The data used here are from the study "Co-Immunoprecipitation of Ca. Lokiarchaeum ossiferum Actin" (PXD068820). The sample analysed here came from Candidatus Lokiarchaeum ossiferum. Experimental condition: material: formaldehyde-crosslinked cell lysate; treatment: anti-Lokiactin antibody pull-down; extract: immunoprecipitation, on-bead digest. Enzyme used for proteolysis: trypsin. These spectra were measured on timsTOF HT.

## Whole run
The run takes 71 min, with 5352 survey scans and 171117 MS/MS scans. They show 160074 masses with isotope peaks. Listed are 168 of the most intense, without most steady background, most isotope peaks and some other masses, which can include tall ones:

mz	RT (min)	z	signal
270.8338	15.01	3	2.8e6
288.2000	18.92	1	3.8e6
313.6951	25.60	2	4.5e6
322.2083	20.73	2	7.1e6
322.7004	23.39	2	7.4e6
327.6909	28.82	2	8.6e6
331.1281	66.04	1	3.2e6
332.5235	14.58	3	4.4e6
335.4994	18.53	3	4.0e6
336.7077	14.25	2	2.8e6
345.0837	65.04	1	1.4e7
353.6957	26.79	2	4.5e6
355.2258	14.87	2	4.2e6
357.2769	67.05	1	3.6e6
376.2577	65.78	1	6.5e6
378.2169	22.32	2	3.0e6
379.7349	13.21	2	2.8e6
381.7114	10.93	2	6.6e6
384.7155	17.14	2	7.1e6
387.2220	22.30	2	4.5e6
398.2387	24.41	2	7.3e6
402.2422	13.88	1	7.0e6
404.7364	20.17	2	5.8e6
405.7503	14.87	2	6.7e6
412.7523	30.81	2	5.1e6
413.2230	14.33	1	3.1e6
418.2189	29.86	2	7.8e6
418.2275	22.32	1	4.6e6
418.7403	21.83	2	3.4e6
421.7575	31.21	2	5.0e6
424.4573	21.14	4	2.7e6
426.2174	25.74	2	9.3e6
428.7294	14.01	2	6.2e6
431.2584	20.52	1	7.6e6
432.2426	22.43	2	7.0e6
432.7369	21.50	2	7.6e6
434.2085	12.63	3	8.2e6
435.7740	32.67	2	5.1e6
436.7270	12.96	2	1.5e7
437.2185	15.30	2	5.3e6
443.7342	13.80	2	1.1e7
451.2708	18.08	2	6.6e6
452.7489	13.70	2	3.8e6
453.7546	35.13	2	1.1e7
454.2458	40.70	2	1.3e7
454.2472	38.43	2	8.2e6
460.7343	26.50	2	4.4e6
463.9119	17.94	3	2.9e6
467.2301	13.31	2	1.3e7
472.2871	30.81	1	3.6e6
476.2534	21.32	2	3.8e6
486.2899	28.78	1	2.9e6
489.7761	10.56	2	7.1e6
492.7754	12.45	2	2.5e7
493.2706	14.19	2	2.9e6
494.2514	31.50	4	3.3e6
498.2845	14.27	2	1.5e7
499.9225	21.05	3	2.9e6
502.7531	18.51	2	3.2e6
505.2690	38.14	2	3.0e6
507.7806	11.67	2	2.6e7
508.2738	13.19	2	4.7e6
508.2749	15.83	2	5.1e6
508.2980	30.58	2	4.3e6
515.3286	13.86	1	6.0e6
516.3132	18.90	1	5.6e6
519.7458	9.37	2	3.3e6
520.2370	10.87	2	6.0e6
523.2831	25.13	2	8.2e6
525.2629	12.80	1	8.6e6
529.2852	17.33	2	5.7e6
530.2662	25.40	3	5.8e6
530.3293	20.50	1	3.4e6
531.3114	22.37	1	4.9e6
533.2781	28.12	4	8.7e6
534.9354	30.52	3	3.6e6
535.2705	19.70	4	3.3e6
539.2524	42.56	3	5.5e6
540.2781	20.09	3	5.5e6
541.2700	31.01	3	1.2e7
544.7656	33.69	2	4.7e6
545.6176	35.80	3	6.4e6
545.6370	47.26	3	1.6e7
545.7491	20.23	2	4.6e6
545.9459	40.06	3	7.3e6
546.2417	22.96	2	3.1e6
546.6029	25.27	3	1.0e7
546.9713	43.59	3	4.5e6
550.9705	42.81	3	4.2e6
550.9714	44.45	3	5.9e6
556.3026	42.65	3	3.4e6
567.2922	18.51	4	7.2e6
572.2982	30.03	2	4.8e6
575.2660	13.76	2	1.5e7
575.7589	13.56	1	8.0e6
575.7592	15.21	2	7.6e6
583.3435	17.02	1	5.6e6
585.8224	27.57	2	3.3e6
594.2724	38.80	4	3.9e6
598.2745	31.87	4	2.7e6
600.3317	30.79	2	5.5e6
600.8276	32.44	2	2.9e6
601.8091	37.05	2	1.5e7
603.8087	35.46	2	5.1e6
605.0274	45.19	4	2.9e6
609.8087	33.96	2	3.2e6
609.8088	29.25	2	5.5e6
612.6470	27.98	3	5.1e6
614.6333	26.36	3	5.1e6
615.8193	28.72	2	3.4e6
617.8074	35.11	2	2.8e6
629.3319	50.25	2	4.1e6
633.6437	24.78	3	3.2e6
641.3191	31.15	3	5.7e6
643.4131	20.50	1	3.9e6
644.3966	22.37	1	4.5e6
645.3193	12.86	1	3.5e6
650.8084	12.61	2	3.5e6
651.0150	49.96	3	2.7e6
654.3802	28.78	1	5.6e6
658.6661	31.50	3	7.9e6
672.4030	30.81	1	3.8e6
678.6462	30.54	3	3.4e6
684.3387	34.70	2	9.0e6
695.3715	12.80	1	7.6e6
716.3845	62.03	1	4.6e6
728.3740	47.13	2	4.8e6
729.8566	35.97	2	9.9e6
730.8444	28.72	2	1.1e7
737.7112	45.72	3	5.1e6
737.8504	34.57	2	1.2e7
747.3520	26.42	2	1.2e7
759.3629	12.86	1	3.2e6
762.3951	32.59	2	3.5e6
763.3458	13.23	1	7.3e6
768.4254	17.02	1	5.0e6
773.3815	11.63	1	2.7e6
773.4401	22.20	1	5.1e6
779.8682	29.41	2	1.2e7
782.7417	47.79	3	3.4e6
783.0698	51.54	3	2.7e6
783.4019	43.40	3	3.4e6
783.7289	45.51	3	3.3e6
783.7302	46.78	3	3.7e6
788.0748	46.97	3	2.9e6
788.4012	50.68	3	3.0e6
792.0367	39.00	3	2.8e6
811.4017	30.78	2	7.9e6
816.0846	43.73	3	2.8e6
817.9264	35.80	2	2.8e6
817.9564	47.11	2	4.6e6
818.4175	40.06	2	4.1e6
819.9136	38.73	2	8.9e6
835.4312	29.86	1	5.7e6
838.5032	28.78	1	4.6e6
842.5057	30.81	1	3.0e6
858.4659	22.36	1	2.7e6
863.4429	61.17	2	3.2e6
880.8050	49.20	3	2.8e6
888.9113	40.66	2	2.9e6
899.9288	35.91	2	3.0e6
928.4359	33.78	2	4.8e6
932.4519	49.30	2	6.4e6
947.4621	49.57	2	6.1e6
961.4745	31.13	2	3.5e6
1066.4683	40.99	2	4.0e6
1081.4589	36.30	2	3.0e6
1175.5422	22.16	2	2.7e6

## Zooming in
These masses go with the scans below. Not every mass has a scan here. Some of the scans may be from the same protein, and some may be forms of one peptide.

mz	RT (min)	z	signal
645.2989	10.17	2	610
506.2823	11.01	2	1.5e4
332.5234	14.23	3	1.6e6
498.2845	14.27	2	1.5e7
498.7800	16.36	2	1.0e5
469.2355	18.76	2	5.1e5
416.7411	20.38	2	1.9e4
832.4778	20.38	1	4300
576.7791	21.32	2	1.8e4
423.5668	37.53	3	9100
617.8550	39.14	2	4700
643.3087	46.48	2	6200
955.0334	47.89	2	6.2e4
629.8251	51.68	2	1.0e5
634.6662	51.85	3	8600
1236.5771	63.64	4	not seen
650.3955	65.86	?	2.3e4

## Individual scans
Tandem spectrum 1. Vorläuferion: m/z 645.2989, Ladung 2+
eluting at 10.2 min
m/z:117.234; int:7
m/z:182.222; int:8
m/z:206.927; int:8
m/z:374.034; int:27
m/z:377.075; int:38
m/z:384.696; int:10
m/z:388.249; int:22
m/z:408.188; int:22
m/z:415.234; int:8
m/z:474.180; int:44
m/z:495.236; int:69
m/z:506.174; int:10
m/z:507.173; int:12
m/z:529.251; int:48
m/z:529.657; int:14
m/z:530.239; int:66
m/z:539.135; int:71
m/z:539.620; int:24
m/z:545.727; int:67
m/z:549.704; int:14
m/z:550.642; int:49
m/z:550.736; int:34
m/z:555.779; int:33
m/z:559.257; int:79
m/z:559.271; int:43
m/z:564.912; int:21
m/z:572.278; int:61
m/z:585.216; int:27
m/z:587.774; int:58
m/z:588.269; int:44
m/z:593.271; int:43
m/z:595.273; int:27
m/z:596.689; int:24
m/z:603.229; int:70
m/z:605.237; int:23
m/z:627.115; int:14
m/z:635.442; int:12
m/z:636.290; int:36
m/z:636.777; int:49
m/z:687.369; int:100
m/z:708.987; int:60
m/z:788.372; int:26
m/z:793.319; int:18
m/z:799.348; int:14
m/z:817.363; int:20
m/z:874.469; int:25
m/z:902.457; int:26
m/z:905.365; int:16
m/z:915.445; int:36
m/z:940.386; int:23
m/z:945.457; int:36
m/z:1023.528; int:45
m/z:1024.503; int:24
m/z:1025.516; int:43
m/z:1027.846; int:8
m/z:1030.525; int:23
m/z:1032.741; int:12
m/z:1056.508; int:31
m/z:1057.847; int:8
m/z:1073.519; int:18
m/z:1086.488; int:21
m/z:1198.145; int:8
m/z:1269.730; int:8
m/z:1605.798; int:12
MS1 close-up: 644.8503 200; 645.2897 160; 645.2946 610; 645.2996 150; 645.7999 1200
Interpretation: DTQEEKPEGEK, 99%
Protein: Uncharacterized protein (NEF87_002438, A0ABY6HRL9)
Marked peaks:
  687.37 y6
  603.23 b5
  587.77 y10++
  636.78 precursor-NH3++
  474.18 b4
  559.27 y5
  636.29 precursor-H2O++
  945.46 y8
  585.22 b5-H2O
  940.39 b8-NH3
  1073.52 y9

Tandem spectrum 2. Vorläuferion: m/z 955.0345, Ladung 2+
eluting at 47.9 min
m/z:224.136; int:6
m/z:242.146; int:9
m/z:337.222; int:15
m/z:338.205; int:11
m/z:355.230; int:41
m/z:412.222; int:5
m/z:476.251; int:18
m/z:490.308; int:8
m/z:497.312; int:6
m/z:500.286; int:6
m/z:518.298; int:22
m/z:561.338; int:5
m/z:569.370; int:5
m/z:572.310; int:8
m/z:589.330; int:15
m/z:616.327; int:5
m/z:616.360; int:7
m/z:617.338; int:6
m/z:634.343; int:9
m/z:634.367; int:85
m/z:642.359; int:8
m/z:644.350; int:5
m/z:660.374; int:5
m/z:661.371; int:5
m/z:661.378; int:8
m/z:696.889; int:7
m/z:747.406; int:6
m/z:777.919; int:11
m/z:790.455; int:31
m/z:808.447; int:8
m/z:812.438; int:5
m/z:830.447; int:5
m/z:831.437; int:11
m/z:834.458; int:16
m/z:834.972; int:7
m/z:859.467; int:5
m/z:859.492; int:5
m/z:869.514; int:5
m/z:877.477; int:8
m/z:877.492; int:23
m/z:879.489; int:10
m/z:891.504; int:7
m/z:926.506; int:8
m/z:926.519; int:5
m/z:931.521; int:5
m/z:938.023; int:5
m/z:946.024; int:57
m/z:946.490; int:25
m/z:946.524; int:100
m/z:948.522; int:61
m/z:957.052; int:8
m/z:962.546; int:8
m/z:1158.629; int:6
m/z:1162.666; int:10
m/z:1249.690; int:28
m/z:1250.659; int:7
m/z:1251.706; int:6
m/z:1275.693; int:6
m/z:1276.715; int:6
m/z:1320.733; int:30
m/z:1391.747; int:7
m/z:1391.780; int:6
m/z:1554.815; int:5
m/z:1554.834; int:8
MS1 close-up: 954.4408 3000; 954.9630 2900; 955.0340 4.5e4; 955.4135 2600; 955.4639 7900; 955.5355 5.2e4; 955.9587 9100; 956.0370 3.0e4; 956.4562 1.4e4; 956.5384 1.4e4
Interpretation: LLIYAASDLASGVPSRFK selected as M+1, 60%
Marked peaks:
  946.52 precursor-NH3++ 13C
  634.37 y5
  948.52 y9
  946.02 precursor-NH3++
  790.46 y7
  877.49 y8
  616.36 y5-H2O
  1158.63 y11-H2O
  617.34 y5-NH3
  859.47 y8-H2O

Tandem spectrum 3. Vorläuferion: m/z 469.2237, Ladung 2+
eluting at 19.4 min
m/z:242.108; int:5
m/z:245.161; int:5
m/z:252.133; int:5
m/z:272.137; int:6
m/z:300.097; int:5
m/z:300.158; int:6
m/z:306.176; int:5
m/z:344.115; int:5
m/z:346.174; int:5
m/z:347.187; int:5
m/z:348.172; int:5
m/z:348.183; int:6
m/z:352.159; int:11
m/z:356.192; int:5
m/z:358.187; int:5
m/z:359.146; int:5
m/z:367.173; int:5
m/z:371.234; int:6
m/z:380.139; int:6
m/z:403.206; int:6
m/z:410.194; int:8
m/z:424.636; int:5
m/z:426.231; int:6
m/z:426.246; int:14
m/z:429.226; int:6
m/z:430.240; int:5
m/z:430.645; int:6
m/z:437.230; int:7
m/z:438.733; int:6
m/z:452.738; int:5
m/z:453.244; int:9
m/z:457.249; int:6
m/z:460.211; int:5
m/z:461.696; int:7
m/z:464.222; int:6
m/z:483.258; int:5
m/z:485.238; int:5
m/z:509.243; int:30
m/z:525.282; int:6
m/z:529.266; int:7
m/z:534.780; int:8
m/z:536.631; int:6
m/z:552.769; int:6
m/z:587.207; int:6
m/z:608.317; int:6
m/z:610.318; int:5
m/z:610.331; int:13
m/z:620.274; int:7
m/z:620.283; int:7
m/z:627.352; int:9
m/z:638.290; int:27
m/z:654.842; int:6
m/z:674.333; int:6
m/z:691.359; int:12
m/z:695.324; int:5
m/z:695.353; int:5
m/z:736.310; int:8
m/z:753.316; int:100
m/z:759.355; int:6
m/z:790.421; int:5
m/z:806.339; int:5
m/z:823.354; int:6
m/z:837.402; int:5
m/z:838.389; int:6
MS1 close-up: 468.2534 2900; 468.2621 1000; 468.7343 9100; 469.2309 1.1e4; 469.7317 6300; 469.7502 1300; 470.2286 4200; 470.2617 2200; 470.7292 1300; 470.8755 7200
Interpretation: ALDEYGNR, 90%
Protein: Carboxypeptidase regulatory-like domain-containing protein (NEF87_005053, A0ABY6HZG1)
Marked peaks:
  753.32 y6
  509.24 y4
  638.29 y5
  620.28 y5-H2O
  300.16 b3
  272.14 y2-NH3
  460.21 precursor-H2O++

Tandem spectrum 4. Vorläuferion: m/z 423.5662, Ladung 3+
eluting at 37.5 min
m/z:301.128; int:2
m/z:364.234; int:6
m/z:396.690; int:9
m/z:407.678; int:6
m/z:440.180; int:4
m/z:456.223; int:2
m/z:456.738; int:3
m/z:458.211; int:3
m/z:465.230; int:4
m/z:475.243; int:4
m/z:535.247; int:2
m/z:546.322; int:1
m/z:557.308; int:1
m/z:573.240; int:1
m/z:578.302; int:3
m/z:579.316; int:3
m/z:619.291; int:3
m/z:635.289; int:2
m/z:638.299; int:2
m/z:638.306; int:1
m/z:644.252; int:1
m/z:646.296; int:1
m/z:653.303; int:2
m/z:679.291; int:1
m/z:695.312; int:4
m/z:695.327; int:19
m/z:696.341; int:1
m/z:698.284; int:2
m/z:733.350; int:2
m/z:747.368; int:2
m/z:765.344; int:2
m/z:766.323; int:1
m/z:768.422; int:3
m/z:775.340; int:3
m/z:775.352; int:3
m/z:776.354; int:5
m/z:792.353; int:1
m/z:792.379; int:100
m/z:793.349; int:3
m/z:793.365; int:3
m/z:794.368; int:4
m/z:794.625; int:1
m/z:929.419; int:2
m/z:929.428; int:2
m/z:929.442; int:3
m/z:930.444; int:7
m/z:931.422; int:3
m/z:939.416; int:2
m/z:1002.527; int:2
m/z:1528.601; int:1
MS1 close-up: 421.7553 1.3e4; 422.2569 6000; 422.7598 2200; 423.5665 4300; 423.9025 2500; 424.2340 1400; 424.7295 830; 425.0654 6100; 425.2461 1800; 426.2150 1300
Interpretation: no confident match

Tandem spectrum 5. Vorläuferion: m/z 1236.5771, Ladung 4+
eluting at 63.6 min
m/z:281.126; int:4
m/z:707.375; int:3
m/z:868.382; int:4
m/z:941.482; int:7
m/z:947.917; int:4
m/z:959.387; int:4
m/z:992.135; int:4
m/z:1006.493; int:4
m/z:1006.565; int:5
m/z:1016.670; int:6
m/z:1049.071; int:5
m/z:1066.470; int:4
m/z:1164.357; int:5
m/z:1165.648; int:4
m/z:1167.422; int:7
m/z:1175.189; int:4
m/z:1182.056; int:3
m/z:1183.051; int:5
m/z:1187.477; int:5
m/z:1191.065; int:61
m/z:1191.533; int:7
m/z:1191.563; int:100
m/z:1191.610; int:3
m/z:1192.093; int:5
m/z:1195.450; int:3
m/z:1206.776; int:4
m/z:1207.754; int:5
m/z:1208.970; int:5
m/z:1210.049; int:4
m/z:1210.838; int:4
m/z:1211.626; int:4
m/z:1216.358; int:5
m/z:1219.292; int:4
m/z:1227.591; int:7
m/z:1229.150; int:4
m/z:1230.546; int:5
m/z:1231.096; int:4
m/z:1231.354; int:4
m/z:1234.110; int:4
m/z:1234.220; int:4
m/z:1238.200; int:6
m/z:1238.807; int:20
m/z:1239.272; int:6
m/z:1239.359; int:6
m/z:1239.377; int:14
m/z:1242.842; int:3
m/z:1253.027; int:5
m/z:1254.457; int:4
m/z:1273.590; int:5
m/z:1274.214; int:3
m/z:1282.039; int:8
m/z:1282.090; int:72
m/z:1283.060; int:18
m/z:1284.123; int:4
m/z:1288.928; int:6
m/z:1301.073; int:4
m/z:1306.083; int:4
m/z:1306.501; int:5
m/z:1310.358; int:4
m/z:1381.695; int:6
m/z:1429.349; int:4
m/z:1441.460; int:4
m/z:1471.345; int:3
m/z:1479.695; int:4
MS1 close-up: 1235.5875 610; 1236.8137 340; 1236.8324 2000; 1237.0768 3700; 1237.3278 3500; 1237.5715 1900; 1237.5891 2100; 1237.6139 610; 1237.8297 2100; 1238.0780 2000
Interpretation: no peptide assigned

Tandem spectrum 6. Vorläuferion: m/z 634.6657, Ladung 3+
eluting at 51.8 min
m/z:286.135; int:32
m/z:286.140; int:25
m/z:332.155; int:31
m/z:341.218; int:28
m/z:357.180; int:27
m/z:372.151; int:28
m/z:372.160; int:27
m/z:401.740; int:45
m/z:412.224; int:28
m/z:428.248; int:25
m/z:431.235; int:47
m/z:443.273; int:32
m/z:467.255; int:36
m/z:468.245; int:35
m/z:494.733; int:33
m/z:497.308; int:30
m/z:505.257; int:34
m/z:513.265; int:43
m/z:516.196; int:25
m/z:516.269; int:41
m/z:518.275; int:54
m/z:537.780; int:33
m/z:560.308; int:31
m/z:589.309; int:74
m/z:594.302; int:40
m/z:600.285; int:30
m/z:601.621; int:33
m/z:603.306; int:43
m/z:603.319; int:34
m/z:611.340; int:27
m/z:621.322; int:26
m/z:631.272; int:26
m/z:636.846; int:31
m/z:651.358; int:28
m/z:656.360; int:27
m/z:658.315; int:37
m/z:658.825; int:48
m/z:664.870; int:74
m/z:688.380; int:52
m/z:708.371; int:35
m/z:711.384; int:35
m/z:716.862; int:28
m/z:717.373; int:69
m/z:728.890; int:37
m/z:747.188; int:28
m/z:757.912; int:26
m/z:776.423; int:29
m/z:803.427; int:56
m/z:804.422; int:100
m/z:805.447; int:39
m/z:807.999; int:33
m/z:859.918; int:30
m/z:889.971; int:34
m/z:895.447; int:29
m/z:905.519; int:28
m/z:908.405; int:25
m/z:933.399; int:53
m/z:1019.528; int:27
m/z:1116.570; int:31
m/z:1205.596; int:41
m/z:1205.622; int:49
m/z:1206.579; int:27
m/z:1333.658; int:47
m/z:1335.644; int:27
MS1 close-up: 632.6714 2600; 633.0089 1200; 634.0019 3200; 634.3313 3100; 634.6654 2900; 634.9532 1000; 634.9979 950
Interpretation: LAGDIVQADSMIVASHFK, 99%
Protein: Ion-translocating oxidoreductase complex subunit B (NEF87_002302, A0ABY6HT22)
Marked peaks:
  589.31 y5
  518.28 y4
  688.38 y6
  658.83 y12-NH3++
  431.24 y3
  1333.66 y12
  603.31 y11++
  1205.60 y11
  594.30 y11-H2O++
  658.32 y12-H2O++
  1116.57 y10-H2O
  716.86 y13++
  341.22 IVQ internal
  357.18 b4
  1019.53 y9
  286.14 GDI internal

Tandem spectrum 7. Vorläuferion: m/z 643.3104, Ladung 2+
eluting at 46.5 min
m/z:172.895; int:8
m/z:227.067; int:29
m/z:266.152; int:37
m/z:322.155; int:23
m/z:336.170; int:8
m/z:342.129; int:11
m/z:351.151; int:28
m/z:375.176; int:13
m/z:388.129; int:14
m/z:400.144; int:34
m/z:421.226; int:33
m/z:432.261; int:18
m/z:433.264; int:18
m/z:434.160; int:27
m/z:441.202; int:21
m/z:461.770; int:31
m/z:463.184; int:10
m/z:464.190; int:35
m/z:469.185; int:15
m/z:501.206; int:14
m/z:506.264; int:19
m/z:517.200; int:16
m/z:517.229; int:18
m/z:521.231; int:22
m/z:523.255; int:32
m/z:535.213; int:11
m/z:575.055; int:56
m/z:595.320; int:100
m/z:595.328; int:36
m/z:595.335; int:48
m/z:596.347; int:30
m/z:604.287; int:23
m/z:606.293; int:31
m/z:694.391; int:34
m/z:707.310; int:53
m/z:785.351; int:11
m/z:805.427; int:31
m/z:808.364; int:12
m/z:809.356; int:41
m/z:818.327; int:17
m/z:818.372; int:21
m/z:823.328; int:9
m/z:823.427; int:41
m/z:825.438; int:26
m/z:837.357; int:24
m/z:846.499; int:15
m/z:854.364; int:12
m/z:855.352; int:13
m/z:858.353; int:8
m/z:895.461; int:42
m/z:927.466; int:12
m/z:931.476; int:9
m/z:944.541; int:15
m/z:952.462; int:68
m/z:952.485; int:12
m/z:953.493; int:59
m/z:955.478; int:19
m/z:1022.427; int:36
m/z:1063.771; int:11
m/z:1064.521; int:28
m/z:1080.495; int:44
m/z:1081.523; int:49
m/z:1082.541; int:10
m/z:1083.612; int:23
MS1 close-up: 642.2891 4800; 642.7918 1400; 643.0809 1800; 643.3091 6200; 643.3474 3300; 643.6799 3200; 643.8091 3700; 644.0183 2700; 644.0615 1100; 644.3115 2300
Interpretation: GFEEEVYWVK, 99%
Protein: Proline--tRNA ligase (proS, A0ABY6HV82)
Marked peaks:
  1081.52 y8
  823.43 y6
  595.33 y4
  1022.43 b8-H2O
  694.39 y5
  606.29 y9-NH3++
  805.43 y6-H2O
  432.26 y3
  854.36 b7
  952.49 y7
  463.18 b4

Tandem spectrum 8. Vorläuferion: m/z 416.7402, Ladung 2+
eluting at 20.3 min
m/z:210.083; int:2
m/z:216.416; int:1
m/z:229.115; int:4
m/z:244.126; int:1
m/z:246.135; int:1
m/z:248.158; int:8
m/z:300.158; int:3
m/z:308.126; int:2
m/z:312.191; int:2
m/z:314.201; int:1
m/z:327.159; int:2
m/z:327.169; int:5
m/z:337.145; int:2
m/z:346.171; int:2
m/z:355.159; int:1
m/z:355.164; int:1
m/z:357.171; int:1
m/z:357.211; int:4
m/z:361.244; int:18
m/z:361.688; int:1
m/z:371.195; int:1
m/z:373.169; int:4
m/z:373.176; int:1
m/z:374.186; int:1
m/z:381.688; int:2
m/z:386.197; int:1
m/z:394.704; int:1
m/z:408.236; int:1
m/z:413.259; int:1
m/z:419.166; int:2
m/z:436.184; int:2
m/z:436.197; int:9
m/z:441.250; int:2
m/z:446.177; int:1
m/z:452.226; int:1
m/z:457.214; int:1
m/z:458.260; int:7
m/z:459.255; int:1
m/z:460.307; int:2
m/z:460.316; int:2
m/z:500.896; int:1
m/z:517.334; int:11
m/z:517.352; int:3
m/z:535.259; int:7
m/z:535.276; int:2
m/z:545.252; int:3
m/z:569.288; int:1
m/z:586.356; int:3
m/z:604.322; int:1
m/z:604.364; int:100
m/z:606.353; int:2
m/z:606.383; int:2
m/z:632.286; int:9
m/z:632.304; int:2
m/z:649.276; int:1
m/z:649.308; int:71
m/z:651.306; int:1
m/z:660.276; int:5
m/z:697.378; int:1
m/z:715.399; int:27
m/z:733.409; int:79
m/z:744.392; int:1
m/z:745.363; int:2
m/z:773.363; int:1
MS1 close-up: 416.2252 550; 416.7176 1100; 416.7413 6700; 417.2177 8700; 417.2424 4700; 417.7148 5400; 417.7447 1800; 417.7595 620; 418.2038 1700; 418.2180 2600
Interpretation: VESGVLTK, 99%
Marked peaks:
  604.36 y6
  733.41 y7
  715.40 y7-H2O
  361.24 y3
  517.33 y5
  248.16 y2
  357.21 SGVL internal
  229.12 b2
  373.17 b4
  586.36 y6-H2O
  460.32 y4
  408.24 precursor-NH3++
  244.13 SGV internal
  355.16 b4-H2O

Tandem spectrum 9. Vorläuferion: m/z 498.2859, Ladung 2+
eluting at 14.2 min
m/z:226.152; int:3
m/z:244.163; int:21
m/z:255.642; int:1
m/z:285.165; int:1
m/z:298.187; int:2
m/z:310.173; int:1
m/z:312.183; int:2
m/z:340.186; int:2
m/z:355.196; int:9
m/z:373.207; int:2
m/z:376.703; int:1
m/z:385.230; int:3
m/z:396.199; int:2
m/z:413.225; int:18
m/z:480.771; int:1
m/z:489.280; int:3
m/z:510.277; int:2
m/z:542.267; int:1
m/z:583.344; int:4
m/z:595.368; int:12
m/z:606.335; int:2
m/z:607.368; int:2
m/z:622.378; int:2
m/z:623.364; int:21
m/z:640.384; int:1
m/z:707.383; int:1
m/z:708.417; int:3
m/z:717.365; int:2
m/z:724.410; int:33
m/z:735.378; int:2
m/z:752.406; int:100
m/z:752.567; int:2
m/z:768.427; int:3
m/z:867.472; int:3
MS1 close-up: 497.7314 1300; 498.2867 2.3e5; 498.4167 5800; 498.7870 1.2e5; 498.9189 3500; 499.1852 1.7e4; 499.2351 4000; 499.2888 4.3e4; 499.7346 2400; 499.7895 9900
Interpretation: ARGQPLEPK, 99%
Marked peaks:
  752.41 b7
  724.41 a7
  623.36 b6
  244.16 y2
  413.23 b4
  595.37 a6
  355.20 y3-H2O
  583.34 y5
  385.23 a4
  768.43 y7
  489.28 precursor-H2O++
  340.19 PLE internal
  606.34 b6-NH3
  510.28 b5
  396.20 b4-NH3
  735.38 b7-NH3
  373.21 y3
  312.18 b6++
  255.64 b5++
  285.17 b3
  376.70 b7++

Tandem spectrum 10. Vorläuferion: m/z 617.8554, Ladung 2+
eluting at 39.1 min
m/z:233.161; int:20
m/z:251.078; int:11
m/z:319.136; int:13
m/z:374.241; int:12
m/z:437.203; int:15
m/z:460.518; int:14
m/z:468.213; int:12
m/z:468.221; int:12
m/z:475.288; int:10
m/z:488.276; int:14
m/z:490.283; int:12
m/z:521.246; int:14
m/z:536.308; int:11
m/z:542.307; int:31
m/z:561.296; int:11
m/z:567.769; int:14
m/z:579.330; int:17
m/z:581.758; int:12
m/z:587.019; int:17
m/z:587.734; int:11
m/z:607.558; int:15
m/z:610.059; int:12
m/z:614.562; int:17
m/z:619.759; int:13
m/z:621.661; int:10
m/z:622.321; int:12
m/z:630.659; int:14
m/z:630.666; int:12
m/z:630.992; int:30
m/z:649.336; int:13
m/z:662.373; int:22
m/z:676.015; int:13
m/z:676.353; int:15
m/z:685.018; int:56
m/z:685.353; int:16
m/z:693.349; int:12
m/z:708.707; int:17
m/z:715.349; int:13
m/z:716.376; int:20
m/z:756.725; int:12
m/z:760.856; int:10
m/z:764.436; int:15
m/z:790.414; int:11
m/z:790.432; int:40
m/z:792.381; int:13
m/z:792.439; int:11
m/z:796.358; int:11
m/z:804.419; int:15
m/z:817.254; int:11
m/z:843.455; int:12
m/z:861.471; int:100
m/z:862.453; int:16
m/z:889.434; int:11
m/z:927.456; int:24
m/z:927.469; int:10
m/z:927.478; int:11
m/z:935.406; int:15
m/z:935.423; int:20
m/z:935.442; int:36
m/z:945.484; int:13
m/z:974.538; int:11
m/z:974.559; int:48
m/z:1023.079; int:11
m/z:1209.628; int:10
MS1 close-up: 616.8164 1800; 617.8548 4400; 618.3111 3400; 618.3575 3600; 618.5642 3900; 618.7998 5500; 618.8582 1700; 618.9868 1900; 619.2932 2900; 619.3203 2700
Interpretation: IFIAQTEAITK, 90%
Protein: Proline--tRNA ligase (proS, A0ABY6HV82)
Marked peaks:
  861.47 y8
  974.56 y9
  790.43 y7
  662.37 y6
  233.16 a2
  843.46 y8-H2O
  374.24 b3

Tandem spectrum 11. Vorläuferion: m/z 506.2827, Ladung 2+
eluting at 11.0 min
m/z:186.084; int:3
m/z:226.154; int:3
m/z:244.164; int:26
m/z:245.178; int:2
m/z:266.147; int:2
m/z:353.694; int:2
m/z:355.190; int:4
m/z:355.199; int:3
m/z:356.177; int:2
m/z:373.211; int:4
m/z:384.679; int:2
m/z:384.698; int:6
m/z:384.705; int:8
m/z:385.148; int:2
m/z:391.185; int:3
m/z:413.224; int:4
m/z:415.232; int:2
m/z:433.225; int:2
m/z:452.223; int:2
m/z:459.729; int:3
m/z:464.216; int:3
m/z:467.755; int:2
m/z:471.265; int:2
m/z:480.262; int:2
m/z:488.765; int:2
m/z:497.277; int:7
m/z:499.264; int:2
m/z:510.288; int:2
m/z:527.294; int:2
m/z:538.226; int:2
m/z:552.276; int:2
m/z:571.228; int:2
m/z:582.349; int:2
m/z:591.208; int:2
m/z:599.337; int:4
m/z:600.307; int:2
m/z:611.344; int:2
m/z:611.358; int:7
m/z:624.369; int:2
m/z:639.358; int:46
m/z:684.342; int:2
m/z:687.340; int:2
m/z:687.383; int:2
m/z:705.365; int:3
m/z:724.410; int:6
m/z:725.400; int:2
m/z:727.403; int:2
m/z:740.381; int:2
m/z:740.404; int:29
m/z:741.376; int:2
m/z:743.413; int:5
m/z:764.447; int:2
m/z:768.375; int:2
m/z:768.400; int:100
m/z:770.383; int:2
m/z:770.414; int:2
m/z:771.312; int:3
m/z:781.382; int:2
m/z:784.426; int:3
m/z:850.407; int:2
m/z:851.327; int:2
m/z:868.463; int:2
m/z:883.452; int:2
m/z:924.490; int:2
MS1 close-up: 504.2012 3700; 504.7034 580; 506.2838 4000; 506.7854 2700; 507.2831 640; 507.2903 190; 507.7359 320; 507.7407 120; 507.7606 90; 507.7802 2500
Compared with scan 9, the neutral mass is about 15.99 Da heavier. Recurring here: that scan's b4, y2 and y3. Moved by the same mass, divided by the ion's charge: scan 9's b6 to 639.36, b7 to 768.40, b7++ to 384.71, y5 to 599.34, y7 to 784.43.
Interpretation: ARGQP(ox)LEPK, 70%
Marked peaks:
  768.40 b7
  639.36 b6
  740.40 a7
  244.16 y2
  384.71 b7++
  497.28 precursor-H2O++
  373.21 y3
  413.22 b4
  599.34 y5
  355.20 y3-H2O
  784.43 y7
  226.15 y2-H2O
  433.23 b8++
  356.18 y3-NH3
  727.40 y6

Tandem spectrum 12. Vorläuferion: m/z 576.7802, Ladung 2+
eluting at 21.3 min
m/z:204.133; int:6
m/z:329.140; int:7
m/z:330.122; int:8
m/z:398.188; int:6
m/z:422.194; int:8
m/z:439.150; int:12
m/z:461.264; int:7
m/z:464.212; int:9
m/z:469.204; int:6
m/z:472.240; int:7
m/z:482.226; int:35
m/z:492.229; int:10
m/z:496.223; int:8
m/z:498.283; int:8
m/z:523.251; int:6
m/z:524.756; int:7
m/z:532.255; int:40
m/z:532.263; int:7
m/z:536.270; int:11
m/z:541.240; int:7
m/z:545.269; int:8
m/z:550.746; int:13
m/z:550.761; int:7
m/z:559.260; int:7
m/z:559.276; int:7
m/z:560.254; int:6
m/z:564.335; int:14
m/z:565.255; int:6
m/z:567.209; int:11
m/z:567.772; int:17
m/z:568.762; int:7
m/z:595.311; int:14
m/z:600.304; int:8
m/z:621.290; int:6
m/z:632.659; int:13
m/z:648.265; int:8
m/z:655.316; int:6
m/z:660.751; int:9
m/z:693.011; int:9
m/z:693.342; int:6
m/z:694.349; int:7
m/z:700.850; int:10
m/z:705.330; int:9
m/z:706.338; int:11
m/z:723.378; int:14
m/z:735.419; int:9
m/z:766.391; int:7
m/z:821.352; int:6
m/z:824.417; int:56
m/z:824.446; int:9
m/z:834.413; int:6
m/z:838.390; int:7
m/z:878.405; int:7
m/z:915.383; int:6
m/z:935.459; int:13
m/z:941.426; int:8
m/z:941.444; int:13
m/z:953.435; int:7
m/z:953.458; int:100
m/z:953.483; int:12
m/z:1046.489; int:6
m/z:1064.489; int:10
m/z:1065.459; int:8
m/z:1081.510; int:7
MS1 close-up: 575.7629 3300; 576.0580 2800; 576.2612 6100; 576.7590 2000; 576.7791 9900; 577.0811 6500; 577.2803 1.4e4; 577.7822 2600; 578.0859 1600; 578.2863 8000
Interpretation: AQETQIYDGK, 99%
Protein: Carboxypeptidase regulatory-like domain-containing protein (NEF87_005053, A0ABY6HZG1)
Marked peaks:
  953.46 y8
  824.42 y7
  532.26 y9-H2O++
  482.23 y4
  567.77 precursor-H2O++
  595.31 y5
  723.38 y6
  935.46 y8-H2O
  706.34 y6-NH3
  1064.49 y9-NH3
  464.21 y4-H2O
  329.14 b3
  1081.51 y9
  472.24 ETQI internal
  834.41 b7
  204.13 y2

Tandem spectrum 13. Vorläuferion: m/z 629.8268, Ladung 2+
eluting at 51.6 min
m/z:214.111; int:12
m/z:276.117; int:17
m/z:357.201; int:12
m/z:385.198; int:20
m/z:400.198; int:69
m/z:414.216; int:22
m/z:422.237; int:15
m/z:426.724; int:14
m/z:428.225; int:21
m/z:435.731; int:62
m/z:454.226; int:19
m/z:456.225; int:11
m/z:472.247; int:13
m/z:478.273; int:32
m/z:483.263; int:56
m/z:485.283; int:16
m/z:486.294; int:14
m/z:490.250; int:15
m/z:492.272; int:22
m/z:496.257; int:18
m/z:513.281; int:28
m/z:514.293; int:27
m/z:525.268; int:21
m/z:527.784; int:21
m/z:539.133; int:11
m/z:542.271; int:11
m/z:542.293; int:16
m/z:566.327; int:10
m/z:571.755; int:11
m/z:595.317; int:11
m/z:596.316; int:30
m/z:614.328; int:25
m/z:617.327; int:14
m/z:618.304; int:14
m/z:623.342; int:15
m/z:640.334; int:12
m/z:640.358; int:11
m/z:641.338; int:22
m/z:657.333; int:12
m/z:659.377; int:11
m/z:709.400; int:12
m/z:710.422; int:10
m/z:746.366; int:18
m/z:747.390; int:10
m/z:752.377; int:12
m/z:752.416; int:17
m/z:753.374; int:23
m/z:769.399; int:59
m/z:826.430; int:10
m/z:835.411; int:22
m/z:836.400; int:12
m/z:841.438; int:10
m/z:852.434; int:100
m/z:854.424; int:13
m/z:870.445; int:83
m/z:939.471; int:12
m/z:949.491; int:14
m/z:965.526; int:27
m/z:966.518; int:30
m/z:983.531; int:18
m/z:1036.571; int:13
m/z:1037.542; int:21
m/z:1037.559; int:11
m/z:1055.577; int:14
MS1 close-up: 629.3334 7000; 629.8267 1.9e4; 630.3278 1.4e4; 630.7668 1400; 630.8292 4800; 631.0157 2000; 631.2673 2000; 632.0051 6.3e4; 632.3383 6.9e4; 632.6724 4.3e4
Interpretation: unknown

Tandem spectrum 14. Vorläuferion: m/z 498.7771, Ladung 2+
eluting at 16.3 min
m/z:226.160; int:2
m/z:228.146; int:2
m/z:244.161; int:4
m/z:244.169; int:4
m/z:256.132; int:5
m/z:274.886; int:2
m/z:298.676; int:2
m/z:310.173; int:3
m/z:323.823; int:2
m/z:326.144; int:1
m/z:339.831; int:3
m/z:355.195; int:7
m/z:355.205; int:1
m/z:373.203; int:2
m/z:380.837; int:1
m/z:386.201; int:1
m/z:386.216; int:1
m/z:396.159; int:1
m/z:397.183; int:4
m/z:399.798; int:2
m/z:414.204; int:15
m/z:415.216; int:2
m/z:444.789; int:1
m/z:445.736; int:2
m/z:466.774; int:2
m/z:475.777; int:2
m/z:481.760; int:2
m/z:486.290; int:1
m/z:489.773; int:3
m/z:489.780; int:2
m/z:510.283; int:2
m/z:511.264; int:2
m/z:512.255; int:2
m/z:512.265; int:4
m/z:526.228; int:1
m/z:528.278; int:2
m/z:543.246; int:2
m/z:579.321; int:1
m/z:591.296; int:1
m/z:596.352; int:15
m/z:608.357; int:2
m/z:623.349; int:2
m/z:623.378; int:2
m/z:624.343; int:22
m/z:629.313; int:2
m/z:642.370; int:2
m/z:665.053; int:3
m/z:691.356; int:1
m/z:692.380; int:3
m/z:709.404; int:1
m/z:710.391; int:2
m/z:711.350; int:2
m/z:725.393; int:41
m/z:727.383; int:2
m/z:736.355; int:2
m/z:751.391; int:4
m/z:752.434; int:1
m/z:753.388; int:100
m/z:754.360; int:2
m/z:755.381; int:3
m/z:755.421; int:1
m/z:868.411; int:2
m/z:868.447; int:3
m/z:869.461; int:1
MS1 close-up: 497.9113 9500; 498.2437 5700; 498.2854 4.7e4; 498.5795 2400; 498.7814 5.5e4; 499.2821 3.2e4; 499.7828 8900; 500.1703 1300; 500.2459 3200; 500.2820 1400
Against scan 9, this peptide measures about 0.98 Da heavier. Shared peaks include that scan's y2 and y3. Shifted by that mass, divided by the ion's charge: scan 9's b4 to 414.20, b5 to 511.26, b5++ to 256.13, b6 to 624.34, b7 to 753.39.
Interpretation: ARGQ(deam)PLEPK, 95%
Marked peaks:
  753.39 b7
  725.39 a7
  624.34 b6
  596.35 a6
  414.20 b4
  355.20 y3-H2O
  256.13 b5++
  397.18 b4-NH3
  244.17 y2
  751.39 y7-H2O
  489.77 precursor-H2O++
  736.36 b7-NH3
  511.26 b5
  373.20 y3
  228.15 b2
  486.29 y4

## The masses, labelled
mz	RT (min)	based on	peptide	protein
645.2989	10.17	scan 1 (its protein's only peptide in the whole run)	DTQEEKPEGEK	Uncharacterized protein (A0ABY6HRL9) (rests on one peptide)
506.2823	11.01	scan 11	ARGQP(ox)LEPK (uncertain)	-
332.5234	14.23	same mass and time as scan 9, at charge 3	ARGQPLEPK	-
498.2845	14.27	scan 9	ARGQPLEPK	-
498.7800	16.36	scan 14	ARGQ(deam)PLEPK	-
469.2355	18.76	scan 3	ALDEYGNR	Carboxypeptidase regulatory-like domain-containing protein (A0ABY6HZG1)
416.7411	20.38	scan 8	VESGVLTK	-
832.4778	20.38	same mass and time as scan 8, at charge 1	VESGVLTK	-
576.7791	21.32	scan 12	AQETQIYDGK	Carboxypeptidase regulatory-like domain-containing protein (A0ABY6HZG1)
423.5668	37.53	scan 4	not assigned	-
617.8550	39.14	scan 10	IFIAQTEAITK	proS
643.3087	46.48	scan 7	GFEEEVYWVK	proS
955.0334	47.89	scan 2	LLIYAASDLASGVPSRFK selected as M+1 (uncertain)	-
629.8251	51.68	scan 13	not assigned	-
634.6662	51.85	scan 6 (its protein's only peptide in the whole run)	LAGDIVQADSMIVASHFK	Ion-translocating oxidoreductase complex subunit B (A0ABY6HT22) (rests on one peptide)
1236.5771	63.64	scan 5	not assigned	-
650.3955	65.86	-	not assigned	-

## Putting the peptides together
- Scans 3 and 12: 2 peptides of Carboxypeptidase regulatory-like domain-containing protein (NEF87_005053, A0ABY6HZG1). These scans cover residues 254-263 and 1011-1018 of its 1303 residues.
- Scans 7 and 10: 2 peptides of Proline--tRNA ligase (proS, A0ABY6HV82). These scans cover residues 107-116 and 393-403 of its 510 residues.